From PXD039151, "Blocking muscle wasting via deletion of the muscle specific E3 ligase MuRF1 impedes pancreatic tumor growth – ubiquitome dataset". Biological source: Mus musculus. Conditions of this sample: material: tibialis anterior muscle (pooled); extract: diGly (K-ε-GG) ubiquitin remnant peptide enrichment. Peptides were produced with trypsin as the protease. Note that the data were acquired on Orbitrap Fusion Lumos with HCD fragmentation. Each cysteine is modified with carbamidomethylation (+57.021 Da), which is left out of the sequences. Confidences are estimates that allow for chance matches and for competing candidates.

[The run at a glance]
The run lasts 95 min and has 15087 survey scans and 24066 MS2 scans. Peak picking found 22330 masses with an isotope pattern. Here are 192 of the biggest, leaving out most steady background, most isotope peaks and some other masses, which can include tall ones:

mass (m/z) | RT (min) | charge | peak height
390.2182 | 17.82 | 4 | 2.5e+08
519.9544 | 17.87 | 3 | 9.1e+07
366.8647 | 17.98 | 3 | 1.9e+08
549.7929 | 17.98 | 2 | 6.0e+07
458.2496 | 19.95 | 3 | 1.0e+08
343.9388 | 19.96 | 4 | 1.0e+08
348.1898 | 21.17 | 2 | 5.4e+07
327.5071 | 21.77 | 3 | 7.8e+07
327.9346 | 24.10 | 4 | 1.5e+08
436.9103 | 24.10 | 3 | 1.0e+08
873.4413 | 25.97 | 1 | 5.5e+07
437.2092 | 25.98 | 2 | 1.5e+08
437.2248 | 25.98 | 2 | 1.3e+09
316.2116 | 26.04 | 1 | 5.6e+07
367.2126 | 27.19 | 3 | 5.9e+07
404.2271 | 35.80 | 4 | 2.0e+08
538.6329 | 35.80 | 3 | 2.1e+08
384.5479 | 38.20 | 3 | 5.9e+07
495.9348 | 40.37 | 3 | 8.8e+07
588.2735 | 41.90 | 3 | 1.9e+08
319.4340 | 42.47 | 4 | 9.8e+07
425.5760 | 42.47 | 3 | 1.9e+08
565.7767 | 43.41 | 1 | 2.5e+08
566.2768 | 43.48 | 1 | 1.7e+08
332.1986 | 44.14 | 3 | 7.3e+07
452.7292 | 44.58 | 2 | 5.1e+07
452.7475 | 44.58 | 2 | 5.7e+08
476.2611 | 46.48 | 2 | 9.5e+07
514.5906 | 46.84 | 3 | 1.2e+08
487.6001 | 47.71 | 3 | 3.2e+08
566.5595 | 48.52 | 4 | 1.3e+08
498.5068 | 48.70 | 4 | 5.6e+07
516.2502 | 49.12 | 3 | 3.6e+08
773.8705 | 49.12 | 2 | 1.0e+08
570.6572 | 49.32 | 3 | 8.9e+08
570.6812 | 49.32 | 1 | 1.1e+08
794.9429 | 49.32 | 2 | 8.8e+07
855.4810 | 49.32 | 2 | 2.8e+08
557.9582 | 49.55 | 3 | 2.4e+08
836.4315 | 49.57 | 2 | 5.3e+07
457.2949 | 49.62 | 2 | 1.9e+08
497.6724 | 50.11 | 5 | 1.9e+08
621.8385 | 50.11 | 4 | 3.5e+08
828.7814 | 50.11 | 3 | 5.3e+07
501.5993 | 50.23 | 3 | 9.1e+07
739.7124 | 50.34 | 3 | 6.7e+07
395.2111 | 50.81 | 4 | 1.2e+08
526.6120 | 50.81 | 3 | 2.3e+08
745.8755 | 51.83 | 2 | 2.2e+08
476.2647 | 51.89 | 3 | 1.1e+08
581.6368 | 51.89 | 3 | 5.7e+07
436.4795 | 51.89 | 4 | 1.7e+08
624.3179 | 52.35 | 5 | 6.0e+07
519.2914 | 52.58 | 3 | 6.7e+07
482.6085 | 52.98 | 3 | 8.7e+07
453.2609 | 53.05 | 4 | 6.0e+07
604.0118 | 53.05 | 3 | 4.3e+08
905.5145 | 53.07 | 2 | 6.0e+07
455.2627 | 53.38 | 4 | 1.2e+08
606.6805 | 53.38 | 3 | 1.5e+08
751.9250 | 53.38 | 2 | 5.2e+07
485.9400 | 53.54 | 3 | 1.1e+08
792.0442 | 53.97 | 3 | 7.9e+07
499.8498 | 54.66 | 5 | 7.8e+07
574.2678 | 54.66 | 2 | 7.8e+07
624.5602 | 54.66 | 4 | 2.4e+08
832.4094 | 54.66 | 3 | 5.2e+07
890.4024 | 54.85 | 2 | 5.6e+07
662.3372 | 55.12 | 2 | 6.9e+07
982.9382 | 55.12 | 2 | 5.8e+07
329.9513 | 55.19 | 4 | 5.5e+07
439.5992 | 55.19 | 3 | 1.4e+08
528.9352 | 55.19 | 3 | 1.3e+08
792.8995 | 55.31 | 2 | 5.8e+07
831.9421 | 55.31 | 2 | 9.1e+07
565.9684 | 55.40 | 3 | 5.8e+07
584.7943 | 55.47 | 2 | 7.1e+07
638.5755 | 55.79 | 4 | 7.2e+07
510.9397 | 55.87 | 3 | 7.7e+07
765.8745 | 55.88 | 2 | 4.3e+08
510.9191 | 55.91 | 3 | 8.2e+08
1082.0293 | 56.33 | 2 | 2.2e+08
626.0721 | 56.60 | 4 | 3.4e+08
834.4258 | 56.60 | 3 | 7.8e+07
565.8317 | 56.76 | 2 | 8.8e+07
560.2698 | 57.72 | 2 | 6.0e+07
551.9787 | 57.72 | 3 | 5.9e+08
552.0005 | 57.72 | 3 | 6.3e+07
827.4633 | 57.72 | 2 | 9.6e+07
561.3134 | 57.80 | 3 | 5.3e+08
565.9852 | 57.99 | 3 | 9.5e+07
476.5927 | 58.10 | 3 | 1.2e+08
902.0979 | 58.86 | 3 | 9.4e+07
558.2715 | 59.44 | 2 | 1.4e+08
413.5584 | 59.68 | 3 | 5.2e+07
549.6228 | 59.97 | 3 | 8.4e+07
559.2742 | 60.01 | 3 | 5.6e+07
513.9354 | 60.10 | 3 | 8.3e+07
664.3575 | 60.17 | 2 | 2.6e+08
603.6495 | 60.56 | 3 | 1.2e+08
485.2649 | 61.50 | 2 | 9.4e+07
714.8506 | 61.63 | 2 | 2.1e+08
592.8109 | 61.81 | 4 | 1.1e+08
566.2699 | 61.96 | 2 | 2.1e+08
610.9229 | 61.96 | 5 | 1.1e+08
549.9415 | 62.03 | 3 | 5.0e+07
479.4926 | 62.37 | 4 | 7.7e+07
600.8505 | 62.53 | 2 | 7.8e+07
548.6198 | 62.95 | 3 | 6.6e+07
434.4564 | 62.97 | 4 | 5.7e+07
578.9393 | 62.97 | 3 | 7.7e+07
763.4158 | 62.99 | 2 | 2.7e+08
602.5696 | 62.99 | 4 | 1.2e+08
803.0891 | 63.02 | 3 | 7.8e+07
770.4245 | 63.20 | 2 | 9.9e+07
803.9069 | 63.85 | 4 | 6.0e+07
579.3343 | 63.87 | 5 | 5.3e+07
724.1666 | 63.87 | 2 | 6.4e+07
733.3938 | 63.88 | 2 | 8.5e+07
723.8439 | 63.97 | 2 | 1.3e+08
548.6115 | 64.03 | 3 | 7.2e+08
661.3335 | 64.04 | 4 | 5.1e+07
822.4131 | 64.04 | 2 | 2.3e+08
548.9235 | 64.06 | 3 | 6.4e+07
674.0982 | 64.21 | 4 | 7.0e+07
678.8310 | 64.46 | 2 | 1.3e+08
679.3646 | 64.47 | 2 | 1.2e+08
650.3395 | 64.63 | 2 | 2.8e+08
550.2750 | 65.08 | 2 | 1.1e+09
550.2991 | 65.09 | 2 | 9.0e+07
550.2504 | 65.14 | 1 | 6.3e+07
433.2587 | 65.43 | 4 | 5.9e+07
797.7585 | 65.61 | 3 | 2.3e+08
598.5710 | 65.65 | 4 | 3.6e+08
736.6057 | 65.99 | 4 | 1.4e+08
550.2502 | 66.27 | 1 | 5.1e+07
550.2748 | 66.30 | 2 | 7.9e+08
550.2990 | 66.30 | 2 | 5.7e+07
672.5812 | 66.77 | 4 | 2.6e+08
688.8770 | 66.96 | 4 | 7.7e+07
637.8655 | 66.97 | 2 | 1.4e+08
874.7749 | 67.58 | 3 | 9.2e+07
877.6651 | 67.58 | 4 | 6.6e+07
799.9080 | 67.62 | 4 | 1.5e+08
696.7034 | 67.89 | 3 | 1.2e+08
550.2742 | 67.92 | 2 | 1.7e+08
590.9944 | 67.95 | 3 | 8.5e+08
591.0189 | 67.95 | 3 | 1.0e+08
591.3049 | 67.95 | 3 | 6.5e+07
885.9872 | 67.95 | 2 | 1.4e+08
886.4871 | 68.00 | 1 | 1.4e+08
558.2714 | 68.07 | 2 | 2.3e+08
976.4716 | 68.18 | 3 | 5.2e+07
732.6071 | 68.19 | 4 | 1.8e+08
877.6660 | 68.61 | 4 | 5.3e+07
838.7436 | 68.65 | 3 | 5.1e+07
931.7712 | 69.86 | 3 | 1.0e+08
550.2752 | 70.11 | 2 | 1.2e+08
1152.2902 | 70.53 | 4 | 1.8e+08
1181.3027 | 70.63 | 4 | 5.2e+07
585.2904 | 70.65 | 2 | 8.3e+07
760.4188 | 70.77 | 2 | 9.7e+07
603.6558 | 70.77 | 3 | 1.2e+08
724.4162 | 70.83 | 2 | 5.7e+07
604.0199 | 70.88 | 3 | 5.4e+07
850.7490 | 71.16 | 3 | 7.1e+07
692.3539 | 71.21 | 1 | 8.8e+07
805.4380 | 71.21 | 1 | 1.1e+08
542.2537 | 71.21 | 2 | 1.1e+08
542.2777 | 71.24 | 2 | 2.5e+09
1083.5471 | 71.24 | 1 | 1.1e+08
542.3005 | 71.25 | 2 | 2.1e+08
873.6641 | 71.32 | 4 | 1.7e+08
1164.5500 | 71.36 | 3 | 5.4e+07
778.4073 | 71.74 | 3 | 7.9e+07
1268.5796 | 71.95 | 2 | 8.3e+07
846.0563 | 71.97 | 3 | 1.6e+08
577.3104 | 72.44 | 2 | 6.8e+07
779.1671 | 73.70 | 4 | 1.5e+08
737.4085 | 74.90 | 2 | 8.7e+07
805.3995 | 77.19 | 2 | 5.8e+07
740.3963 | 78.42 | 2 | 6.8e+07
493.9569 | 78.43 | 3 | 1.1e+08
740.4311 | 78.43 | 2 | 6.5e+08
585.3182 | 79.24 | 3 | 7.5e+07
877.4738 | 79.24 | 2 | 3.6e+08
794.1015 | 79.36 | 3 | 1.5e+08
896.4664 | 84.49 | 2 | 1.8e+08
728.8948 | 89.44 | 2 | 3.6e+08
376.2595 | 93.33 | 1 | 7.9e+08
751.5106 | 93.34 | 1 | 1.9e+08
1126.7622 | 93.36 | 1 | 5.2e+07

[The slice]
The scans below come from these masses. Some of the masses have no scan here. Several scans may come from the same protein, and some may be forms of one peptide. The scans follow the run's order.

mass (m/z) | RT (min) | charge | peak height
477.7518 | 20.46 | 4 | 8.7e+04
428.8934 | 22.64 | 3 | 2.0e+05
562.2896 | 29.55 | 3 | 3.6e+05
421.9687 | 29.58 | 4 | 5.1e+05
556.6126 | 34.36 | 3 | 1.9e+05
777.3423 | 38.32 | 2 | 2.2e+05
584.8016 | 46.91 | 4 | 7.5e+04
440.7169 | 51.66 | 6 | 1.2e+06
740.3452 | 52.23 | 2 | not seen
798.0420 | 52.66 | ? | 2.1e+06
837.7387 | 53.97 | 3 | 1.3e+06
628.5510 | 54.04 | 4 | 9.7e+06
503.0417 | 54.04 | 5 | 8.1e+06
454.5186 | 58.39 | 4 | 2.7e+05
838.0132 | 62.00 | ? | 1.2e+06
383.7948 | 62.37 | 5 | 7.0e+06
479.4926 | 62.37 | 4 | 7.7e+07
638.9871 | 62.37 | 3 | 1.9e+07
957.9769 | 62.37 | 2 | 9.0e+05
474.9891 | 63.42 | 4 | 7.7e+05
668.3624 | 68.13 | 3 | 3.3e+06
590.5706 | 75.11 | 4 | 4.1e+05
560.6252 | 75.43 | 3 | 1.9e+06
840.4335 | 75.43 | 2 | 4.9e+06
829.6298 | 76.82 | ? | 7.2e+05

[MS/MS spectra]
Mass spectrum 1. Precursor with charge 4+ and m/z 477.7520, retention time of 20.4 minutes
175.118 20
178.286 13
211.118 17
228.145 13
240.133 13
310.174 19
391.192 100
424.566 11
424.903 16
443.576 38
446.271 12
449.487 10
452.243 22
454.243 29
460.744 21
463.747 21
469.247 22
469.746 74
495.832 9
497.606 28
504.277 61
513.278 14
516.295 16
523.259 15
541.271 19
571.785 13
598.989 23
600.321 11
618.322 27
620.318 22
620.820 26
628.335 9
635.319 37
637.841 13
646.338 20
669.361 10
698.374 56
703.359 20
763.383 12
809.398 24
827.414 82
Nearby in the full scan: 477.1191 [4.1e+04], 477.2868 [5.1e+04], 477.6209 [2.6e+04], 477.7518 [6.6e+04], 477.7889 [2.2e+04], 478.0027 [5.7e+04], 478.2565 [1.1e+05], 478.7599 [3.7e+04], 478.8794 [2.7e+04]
First choice: ARPESKPHK(+114.04)QMLSER
ID confidence: 0.99
Peak annotations: y1 at 175.12, b2-NH3 at 211.12, b2 at 228.15, y3 at 391.19, b8^2 at 452.24, b4 at 454.24, y4 at 504.28, a5 at 513.28, b5-H2O at 523.26, b5 at 541.27, y8^2 at 571.79, y9^2 at 620.32, y9^2 13C at 620.82, b10-H2O^2 at 628.34, y5 at 635.32, b6 at 669.36, y6 at 763.38

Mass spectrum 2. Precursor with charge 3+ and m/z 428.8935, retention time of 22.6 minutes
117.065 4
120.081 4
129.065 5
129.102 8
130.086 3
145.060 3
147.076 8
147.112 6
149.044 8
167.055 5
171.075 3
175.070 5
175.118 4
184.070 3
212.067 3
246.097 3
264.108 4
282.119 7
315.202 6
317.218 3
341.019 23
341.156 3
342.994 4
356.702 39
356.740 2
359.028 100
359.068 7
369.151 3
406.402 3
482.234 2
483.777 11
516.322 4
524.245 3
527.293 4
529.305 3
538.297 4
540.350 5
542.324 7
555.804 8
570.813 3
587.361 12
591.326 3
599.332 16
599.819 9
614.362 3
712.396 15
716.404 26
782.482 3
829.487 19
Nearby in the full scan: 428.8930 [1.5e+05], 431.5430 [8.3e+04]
First choice: SSGSHLEAK(+114.04)VR
ID confidence: 0.99
Peak annotations: a2 at 147.08, b2 at 175.07, y1 at 175.12, internal-GSH-H2O at 264.11, internal-GSH at 282.12, internal-SGSH at 369.15, y7^2 at 483.78, y3 at 516.32, y8^2 at 527.29, y9^2 at 555.80, y4 at 587.36, y5 at 716.40, y6 at 829.49

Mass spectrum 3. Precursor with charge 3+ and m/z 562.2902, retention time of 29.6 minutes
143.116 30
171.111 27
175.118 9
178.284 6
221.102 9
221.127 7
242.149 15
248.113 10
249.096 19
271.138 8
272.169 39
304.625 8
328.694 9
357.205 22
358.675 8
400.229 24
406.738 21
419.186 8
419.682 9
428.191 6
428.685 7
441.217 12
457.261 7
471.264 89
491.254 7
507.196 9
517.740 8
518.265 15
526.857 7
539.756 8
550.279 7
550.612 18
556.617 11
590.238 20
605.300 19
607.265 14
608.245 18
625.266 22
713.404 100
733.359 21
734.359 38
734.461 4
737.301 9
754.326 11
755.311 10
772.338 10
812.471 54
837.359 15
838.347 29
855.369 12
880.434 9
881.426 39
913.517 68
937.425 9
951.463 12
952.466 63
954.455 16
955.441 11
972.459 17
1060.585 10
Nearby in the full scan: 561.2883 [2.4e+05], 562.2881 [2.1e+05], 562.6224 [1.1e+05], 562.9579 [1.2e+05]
First choice: QHGSNTFTVK(+114.04)AQPR
ID confidence: 0.99
Peak annotations: y1 at 175.12, b2-H2O at 248.11, b2-NH3 at 249.10, y2 at 272.17, b6-NH3^2 at 304.63, y5^2 at 357.21, y3 at 400.23, y6^2 at 406.74, b8-H2O^2 at 428.19, b8-NH3^2 at 428.69, y7^2 at 457.26, y4 at 471.26, b5-NH3 at 507.20, prec-NH3^3 at 556.62, b6-NH3 at 608.25, b6 at 625.27, y5 at 713.40, b7-H2O at 754.33, b7-NH3 at 755.31, b7 at 772.34, y6 at 812.47, b8-H2O at 855.37, y7 at 913.52, b9 at 972.46, y8 at 1060.59
Further peaks fit a co-eluting peptide: AVAFQNSQTR (2+), giving b2 at 171.11, b3 at 242.15, y4 at 491.25, y5 at 605.30, y6 at 733.36, y8 at 951.46

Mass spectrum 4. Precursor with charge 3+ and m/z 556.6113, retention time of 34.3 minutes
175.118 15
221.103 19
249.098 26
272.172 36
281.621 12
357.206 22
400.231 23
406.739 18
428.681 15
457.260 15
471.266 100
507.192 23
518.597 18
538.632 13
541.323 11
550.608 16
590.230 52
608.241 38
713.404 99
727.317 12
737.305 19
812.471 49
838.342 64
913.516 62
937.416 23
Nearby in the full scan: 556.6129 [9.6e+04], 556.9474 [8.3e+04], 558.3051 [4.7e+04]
Relative to scan 3, this peptide measures about 17.04 Da lighter. Recurring here: that scan's y3, y4, y5, y5^2, y6, y6^2, y7 and y7^2. Shifted by that mass: that scan's b6 to 608.24.
First choice: (-17.03)-QHGSNTFTVK(+114.04)AQPR
ID confidence: 0.99
Peak annotations: y1 at 175.12, a2 at 221.10, b2 at 249.10, y2 at 272.17, y5^2 at 357.21, y3 at 400.23, y6^2 at 406.74, b8^2 at 428.68, y7^2 at 457.26, y4 at 471.27, b5 at 507.19, prec-H2O^3 at 550.61, b6-H2O at 590.23, b6 at 608.24, y5 at 713.40, b7-H2O at 737.31, y6 at 812.47, b8-H2O at 838.34, y7 at 913.52, b9-H2O at 937.42

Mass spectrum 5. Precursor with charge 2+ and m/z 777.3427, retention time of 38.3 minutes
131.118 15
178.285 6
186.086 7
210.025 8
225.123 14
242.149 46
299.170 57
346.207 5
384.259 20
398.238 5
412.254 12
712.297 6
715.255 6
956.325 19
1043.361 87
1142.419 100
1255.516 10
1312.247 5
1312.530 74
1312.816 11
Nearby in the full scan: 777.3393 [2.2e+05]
First choice: QLETTCDDPEAFK
ID confidence: 0.40
Peak annotations: b2-NH3 at 225.12, b2 at 242.15, y11 at 1312.53

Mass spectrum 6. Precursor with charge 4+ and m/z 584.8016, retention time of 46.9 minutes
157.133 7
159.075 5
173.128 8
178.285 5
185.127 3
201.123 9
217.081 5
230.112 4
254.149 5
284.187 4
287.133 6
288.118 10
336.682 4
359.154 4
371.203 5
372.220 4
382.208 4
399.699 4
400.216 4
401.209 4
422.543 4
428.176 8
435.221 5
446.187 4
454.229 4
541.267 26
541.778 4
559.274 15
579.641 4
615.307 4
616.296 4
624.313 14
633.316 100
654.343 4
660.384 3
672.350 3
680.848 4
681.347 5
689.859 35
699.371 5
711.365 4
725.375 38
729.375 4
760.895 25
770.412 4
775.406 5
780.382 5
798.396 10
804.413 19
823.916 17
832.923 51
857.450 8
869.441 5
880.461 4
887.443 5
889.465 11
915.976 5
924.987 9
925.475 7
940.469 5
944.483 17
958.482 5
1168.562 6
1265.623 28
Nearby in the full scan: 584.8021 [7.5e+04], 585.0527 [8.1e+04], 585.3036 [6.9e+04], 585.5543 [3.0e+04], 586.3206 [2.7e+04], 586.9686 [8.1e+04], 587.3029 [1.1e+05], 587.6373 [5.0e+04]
First choice: LSASEALGSAALPSHSSAISQHSK
ID confidence: 0.99
Peak annotations: internal-AL-CO at 157.13, internal-SA at 159.08, a2 at 173.13, internal-AL at 185.13, b2 at 201.12, internal-SE at 217.08, internal-SAA at 230.11, b3-H2O at 254.15, internal-GSAA at 287.13, internal-ASE at 288.12, internal-ASEA at 359.15, y3 at 371.20, internal-AISQ at 400.22, y12^3 at 422.54, y10^2 at 541.27, b6 at 559.27, y12-H2O^2 at 624.31, y12^2 at 633.32, b7-H2O at 654.34, b7 at 672.35, y13-H2O^2 at 680.85, y13-NH3^2 at 681.35, y13^2 at 689.86, y6 at 699.37, b8-H2O at 711.37, y14^2 at 725.38, b8 at 729.38, y15^2 at 760.90, y7 at 770.41, b9-H2O at 798.40, y16^2 at 804.41, y17-H2O^2 at 823.92, y17^2 at 832.92, y8 at 857.45, b10-H2O at 869.44, y18-H2O^2 at 880.46, b10 at 887.44, y18^2 at 889.47, y19-H2O^2 at 915.98, y19^2 at 924.99, b11-H2O at 940.47, y9 at 944.48, b11 at 958.48, y11 at 1168.56, y12 at 1265.62

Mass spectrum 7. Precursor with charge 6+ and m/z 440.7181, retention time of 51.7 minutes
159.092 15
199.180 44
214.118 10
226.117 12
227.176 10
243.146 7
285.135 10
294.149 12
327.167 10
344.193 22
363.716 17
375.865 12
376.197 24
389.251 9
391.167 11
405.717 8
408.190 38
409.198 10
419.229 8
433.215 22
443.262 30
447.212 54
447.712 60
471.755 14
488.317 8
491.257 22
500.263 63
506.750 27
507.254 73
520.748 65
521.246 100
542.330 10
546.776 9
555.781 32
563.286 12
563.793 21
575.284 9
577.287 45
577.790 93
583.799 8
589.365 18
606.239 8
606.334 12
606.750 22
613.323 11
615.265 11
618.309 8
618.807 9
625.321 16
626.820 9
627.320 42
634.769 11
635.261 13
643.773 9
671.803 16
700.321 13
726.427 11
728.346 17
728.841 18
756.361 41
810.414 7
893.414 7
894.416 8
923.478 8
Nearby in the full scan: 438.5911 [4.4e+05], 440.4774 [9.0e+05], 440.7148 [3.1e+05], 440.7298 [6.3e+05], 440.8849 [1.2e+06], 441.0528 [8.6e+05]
First choice: LIQFHFHWGSSDGQGSEHTVNKK
ID confidence: 0.99
Peak annotations: imm(W) at 159.09, a2 at 199.18, b2 at 227.18, y6^2 at 363.72, y3 at 389.25, y7-H2O^2 at 419.23, internal-TVNK at 443.26, y8^2 at 471.76, y4 at 488.32, y9-H2O^2 at 491.26, y9^2 at 500.26, b8-NH3^2 at 546.78, y10-NH3^2 at 555.78, b9-NH3^2 at 575.28, b9^2 at 583.80, y5 at 589.37, b10-H2O^2 at 618.31, b10-NH3^2 at 618.81, b10^2 at 627.32, y6 at 726.43, b12^2 at 728.35, y14-NH3^2 at 728.84, b7 at 923.48

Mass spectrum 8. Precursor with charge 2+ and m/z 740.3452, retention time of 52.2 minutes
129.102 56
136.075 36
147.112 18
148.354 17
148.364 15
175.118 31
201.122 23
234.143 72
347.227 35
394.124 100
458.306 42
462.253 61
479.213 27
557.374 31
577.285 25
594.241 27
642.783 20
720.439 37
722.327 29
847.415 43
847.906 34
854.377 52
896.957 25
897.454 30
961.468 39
First choice: no peptide assigned

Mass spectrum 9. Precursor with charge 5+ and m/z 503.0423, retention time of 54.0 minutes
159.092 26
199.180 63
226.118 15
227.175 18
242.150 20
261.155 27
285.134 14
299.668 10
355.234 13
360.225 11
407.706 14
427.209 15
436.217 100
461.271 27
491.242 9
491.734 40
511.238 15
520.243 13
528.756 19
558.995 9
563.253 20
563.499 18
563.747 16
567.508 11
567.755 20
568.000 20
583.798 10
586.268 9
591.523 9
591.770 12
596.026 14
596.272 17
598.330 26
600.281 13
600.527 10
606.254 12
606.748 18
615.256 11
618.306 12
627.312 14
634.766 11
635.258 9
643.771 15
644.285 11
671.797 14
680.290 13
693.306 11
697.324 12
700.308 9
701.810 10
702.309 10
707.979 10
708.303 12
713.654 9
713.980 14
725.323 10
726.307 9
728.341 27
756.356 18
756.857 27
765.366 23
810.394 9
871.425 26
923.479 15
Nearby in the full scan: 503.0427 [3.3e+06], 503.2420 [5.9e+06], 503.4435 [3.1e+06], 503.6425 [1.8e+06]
Relative to scan 7, this peptide measures about 128.09 Da lighter. Recurring here: that scan's b2, b7, b9^2, b10^2 and b12^2. Shifted by that mass, divided by the ion's charge: scan 7's y3 to 261.16 (y2 here), y4 to 360.23 (y3 here), y5 to 461.27 (y4 here), y6 to 598.33 (y5 here), y6^2 to 299.67 (y5^2 here).
First choice: LIQFHFHWGSSDGQGSEHTVNK
ID confidence: 0.99
Peak annotations: imm(W) at 159.09, a2 at 199.18, b2 at 227.18, internal-IQ at 242.15, y2 at 261.16, internal-FH at 285.13, y5^2 at 299.67, b3 at 355.23, y3 at 360.23, y7^2 at 407.71, y8-H2O^2 at 427.21, y8^2 at 436.22, y4 at 461.27, y9-H2O^2 at 491.24, y9-NH3^2 at 491.73, y10-NH3^2 at 520.24, y10^2 at 528.76, b9^2 at 583.80, y11^2 at 586.27, y5 at 598.33, b10-H2O^2 at 618.31, b10^2 at 627.31, y14-NH3^2 at 693.31, y14^2 at 701.81, y14^2 13C at 702.31, b12^2 at 728.34, b13^2 at 756.86, y8 at 871.43, b7 at 923.48

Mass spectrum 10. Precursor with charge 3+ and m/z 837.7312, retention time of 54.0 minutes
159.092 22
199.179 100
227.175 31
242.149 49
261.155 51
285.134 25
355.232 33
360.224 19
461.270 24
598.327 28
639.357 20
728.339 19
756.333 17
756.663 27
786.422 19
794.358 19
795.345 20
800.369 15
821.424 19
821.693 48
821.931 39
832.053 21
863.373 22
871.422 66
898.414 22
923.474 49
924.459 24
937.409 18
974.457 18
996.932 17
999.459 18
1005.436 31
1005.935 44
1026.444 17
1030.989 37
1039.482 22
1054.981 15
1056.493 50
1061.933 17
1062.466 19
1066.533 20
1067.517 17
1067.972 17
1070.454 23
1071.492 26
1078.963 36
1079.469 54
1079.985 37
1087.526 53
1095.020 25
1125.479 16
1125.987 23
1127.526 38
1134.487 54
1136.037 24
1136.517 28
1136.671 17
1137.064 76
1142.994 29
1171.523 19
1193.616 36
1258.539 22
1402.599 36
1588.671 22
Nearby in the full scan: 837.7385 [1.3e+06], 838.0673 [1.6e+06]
The same neutral mass as scan 9, in a different charge state and at about the same time. Recurring here: scan 9's b3, b7, b12^2, y2, y3, y4, y5 and y8.
First choice: LIQFHFHWGSSDGQGSEHTVNK
ID confidence: 0.99
Peak annotations: imm(W) at 159.09, a2 at 199.18, b2 at 227.18, internal-IQ at 242.15, y2 at 261.16, internal-FH at 285.13, b3 at 355.23, y3 at 360.22, y4 at 461.27, y5 at 598.33, b5 at 639.36, b12^2 at 728.34, b6 at 786.42, prec-NH3^3 at 832.05, y16^2 at 863.37, y8 at 871.42, b7 at 923.47, y18-NH3^2 at 996.93, y9 at 999.46, y18^2 at 1005.44, y18^2 13C at 1005.94, y10-NH3 at 1039.48, y10 at 1056.49, b19-NH3^2 at 1067.97, y19-NH3^2 at 1070.45, y19^2 at 1078.96, y19^2 13C at 1079.47, b20^2 at 1125.99, y20-NH3^2 at 1134.49, y20^2 at 1142.99, y11 at 1171.52, y12 at 1258.54, y14 at 1402.60, y15 at 1588.67

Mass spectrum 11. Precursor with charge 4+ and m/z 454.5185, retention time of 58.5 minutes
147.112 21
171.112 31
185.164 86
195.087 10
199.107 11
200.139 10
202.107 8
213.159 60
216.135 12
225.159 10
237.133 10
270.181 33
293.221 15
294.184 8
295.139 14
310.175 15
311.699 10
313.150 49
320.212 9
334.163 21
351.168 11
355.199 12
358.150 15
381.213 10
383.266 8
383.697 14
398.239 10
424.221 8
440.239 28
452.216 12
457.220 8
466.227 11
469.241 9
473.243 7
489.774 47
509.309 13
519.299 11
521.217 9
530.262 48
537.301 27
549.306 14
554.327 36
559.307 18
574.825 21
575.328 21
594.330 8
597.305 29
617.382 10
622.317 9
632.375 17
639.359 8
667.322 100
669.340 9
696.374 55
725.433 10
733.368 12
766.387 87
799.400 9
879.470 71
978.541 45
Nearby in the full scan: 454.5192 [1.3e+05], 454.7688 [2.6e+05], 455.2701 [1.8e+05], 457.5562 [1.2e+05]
First choice: LKPTNLGIVLVHGYYK
ID confidence: 0.99
Peak annotations: y1 at 147.11, internal-LG at 171.11, internal-IV-CO at 185.16, internal-HG at 195.09, internal-PT at 199.11, internal-IV at 213.16, b2-NH3 at 225.16, internal-VH at 237.13, internal-GIV at 270.18, internal-PTN-H2O at 295.14, y2 at 310.18, internal-PTN at 313.15, y5^2 at 334.16, internal-HGY at 358.15, internal-LGIV at 383.27, y6^2 at 383.70, internal-NLGI at 398.24, y7^2 at 440.24, internal-VHGY at 457.22, y3 at 473.24, y8^2 at 489.77, internal-HGYY at 521.22, y4 at 530.26, b5-NH3 at 537.30, b5 at 554.33, y10^2 at 574.83, y10^2 13C at 575.33, y5 at 667.32, y6 at 766.39, y7 at 879.47, y8 at 978.54

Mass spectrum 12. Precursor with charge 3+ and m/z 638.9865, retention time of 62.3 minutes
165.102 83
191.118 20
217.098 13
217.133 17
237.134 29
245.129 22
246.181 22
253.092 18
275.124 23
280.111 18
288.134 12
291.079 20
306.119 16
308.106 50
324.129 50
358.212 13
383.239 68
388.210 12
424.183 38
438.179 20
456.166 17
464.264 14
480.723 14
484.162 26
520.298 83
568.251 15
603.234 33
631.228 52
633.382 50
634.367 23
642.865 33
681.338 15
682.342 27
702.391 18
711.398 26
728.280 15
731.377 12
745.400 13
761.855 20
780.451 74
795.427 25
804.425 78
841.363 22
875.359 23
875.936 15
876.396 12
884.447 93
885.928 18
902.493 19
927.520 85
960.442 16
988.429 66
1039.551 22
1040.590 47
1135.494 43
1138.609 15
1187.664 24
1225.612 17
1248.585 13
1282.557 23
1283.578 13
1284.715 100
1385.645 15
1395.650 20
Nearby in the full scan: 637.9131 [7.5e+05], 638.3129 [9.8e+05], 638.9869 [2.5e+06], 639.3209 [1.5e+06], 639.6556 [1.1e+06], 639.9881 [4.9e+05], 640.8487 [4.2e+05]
First choice: FCADHPFLFFIHHVK
ID confidence: 0.99
Peak annotations: internal-PF-CO at 217.13, internal-HV at 237.13, internal-PF at 245.13, y2 at 246.18, internal-DH at 253.09, internal-HH at 275.12, a2 at 280.11, b2 at 308.11, internal-ADH at 324.13, internal-PFL at 358.21, y3 at 383.24, internal-IHH at 388.21, b7^2 at 438.18, y7^2 at 464.26, internal-CADH at 484.16, y4 at 520.30, b9^2 at 568.25, a5 at 603.23, b5 at 631.23, y5 at 633.38, y10^2 at 642.87, y11^2 at 711.40, b6 at 728.28, y6 at 780.45, y13-H2O^2 at 795.43, y13^2 at 804.43, b7 at 875.36, y14^2 at 884.45, y7 at 927.52, a8 at 960.44, b8 at 988.43, y8 at 1040.59, b9 at 1135.49, y9 at 1187.66, b10 at 1282.56, y10 at 1284.72, b11 at 1395.65

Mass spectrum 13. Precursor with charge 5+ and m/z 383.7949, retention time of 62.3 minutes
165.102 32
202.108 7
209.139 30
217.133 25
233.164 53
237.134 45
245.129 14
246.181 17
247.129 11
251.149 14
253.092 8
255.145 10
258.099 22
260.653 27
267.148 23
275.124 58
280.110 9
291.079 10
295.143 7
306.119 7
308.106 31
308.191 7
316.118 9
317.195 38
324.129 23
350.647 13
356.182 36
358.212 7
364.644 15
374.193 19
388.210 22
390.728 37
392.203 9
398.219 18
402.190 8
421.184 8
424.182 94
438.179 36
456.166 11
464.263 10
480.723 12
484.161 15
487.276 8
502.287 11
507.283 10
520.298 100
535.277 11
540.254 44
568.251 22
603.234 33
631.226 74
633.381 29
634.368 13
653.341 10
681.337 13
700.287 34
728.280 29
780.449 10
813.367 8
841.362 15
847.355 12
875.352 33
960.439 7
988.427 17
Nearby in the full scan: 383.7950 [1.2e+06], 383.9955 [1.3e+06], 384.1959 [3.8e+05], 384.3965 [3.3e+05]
Same neutral mass as scan 12, at another charge and at about the same time. Recurring here: that scan's b7^2, b8, b9^2, y2, y4, y5, y6 and y7^2.
First choice: FCADHPFLFFIHHVK
ID confidence: 0.99
Peak annotations: y2 at 246.18, y4^2 at 260.65, a2 at 280.11, b2 at 308.11, b5^2 at 316.12, y5^2 at 317.20, internal-ADH at 324.13, internal-PFL at 358.21, b6^2 at 364.64, internal-HHV at 374.19, internal-IHH at 388.21, y6^2 at 390.73, internal-FIH at 398.22, internal-ADHP at 421.18, b7^2 at 438.18, y7^2 at 464.26, internal-CADH at 484.16, internal-IHHV at 487.28, y4-H2O at 502.29, y4 at 520.30, internal-FIHH at 535.28, b9^2 at 568.25, a5 at 603.23, b5 at 631.23, y5 at 633.38, a6 at 700.29, b6 at 728.28, y6 at 780.45, a7 at 847.36, b7 at 875.35, a8 at 960.44, b8 at 988.43

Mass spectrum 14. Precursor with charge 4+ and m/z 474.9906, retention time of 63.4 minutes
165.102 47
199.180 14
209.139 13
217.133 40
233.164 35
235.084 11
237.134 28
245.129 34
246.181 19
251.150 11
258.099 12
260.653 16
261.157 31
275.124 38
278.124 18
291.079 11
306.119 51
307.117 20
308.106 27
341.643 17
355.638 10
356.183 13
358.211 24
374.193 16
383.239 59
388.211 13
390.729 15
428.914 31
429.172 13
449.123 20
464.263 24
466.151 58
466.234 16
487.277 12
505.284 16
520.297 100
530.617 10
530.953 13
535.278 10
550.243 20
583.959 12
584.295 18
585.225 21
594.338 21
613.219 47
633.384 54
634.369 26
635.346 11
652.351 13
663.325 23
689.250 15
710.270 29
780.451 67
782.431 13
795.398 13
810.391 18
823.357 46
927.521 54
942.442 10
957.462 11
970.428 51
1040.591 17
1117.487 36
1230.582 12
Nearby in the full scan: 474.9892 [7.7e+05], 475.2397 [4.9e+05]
Compared with scan 12, this peptide measures about 18.00 Da lighter. Shared peaks include scan 12's y2, y3, y4, y5, y6, y7, y7^2 and y8. Moved by the same mass, divided by the ion's charge: that scan's b5 to 613.22, b6 to 710.27, b7^2 to 429.17, b8 to 970.43, b9 to 1117.49.
First choice: FCAD(-18.01)HPFLFFIHHVK
ID confidence: 0.85
Peak annotations: internal-HV-CO at 209.14, internal-PF-CO at 217.13, internal-D(-18.01)H at 235.08, internal-HV at 237.13, internal-PF at 245.13, y2 at 246.18, internal-IH at 251.15, y4^2 at 260.65, internal-HH at 275.12, internal-AD(-18.01)H at 306.12, b5^2 at 307.12, b2 at 308.11, b6^2 at 355.64, internal-PFL at 358.21, internal-HHV at 374.19, y3 at 383.24, internal-IHH at 388.21, y6^2 at 390.73, y10^3 at 428.91, b7^2 at 429.17, y7^2 at 464.26, internal-CAD(-18.01)H at 466.15, internal-IHHV at 487.28, y4 at 520.30, y13^3 at 530.62, y13^3 13C at 530.95, internal-FIHH at 535.28, b9-H2O^2 at 550.24, y14^3 at 583.96, y14^3 13C at 584.30, a5 at 585.23, y9^2 at 594.34, b5 at 613.22, y5 at 633.38, internal-PFLFF at 652.35, b6 at 710.27, y6 at 780.45, y7 at 927.52, b8 at 970.43, y8 at 1040.59, b9 at 1117.49

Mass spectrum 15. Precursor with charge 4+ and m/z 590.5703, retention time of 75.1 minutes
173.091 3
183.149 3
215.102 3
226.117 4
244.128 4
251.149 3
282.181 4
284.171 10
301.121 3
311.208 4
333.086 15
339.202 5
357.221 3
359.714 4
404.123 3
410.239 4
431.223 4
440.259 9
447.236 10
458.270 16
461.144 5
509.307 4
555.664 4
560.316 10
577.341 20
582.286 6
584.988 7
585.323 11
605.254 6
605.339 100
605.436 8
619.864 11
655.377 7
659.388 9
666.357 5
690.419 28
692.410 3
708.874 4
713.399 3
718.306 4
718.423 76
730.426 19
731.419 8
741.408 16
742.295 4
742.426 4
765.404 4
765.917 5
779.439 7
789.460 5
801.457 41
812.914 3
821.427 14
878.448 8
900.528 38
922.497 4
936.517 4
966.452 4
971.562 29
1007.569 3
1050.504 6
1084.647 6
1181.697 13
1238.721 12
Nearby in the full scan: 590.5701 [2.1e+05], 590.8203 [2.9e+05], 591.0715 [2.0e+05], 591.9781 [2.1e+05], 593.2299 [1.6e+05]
First choice: RSITFLCGDAGPLAVAAVLYHK
ID confidence: 0.99
Peak annotations: internal-AGP at 226.12, internal-PLA at 282.18, y2 at 284.17, internal-CGD at 333.09, internal-AGPL at 339.20, b3 at 357.22, b6^2 at 359.71, internal-CGDA at 404.12, b7-NH3^2 at 431.22, b4-H2O at 440.26, y3 at 447.24, b4 at 458.27, y4 at 560.32, a5 at 577.34, b5 at 605.34, y12^2 at 619.86, y13^2 at 655.38, y5 at 659.39, y6-NH3 at 713.40, b6 at 718.42, y6 at 730.43, y15^2 at 741.41, y7 at 801.46, y16-NH3^2 at 812.91, y16^2 at 821.43, b7 at 878.45, y8 at 900.53, y9 at 971.56, b9 at 1050.50, y10 at 1084.65, y11 at 1181.70, y12 at 1238.72

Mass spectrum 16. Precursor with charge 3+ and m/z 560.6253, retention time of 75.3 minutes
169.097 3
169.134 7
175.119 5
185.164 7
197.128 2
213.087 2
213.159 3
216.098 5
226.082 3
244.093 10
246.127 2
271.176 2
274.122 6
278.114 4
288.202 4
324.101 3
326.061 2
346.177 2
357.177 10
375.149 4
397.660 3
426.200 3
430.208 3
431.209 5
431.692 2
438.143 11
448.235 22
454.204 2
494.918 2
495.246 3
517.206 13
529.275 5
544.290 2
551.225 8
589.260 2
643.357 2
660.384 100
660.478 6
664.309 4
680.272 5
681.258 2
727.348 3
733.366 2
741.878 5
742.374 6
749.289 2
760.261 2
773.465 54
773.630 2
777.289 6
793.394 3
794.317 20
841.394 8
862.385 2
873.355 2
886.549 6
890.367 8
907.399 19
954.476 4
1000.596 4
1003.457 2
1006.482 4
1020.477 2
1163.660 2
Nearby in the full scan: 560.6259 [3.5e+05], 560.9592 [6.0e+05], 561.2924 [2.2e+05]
First choice: NEICYNILVLCLR
ID confidence: 0.99
Peak annotations: y1 at 175.12, internal-LV-CO at 185.16, internal-LV at 213.16, a2 at 216.10, b2-H2O at 226.08, b2 at 244.09, internal-IC-CO at 246.13, y2-NH3 at 271.18, internal-IC at 274.12, internal-YN at 278.11, y2 at 288.20, internal-CY at 324.10, b3 at 357.18, y3-NH3 at 431.21, internal-CYN at 438.14, y3 at 448.24, b4 at 517.21, y4-NH3 at 544.29, internal-ICYN at 551.23, y5-NH3 at 643.36, y5 at 660.38, b5 at 680.27, y6 at 773.47, b6-NH3 at 777.29, b6 at 794.32, y7 at 886.55, b7-NH3 at 890.37, b7 at 907.40, y8 at 1000.60, b8-NH3 at 1003.46, b8 at 1020.48, y9 at 1163.66

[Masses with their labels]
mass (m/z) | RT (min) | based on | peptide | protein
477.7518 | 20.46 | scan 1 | ARPESKPHK(+114.04)QMLSER | Coq8a
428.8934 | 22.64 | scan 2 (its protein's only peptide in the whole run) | SSGSHLEAK(+114.04)VR | Tmem109 (rests on one peptide)
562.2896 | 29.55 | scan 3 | QHGSNTFTVK(+114.04)AQPR | a variant or close relative of Bin1
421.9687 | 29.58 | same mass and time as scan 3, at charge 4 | QHGSNTFTVK(+114.04)AQPR | a variant or close relative of Bin1
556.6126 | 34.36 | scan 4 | (-17.03)-QHGSNTFTVK(+114.04)AQPR | a variant or close relative of Bin1
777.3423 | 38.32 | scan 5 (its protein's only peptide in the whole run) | QLETTCDDPEAFK (only a guess) | Zranb3, if the peptide is right (rests on one peptide)
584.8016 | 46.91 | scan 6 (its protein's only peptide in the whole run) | LSASEALGSAALPSHSSAISQHSK | Kgd4 (rests on one peptide)
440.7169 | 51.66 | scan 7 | LIQFHFHWGSSDGQGSEHTVNKK | Ca2
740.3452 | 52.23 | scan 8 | unknown | -
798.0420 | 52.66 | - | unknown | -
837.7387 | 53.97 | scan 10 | LIQFHFHWGSSDGQGSEHTVNK | Ca2
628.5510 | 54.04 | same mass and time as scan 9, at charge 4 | LIQFHFHWGSSDGQGSEHTVNK | Ca2
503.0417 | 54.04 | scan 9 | LIQFHFHWGSSDGQGSEHTVNK | Ca2
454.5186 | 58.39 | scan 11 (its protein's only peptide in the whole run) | LKPTNLGIVLVHGYYK | Top3b (rests on one peptide)
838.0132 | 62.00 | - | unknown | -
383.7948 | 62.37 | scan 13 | FCADHPFLFFIHHVK | Serpinb6
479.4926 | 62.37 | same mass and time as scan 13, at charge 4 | FCADHPFLFFIHHVK | Serpinb6
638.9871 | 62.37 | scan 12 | FCADHPFLFFIHHVK | Serpinb6
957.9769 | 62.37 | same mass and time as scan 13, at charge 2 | FCADHPFLFFIHHVK | Serpinb6
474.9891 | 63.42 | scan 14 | FCAD(-18.01)HPFLFFIHHVK | Serpinb6
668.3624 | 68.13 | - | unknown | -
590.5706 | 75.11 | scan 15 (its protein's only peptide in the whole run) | RSITFLCGDAGPLAVAAVLYHK | Lancl1 (rests on one peptide)
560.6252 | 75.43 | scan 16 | NEICYNILVLCLR | Coq8a
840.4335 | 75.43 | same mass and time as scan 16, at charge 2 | NEICYNILVLCLR | Coq8a
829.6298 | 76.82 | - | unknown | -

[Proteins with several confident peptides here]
- Scans 1 and 16: 2 peptides of Atypical kinase COQ8A, mitochondrial (Coq8a, Q60936). These scans cover residues 183-197 and 462-474 of its 645 residues.
- Scans 7, 9 and 10: 2 peptides of Carbonic anhydrase 2 (Ca2, P00920). These scans cover residues 90-112 of its 260 residues.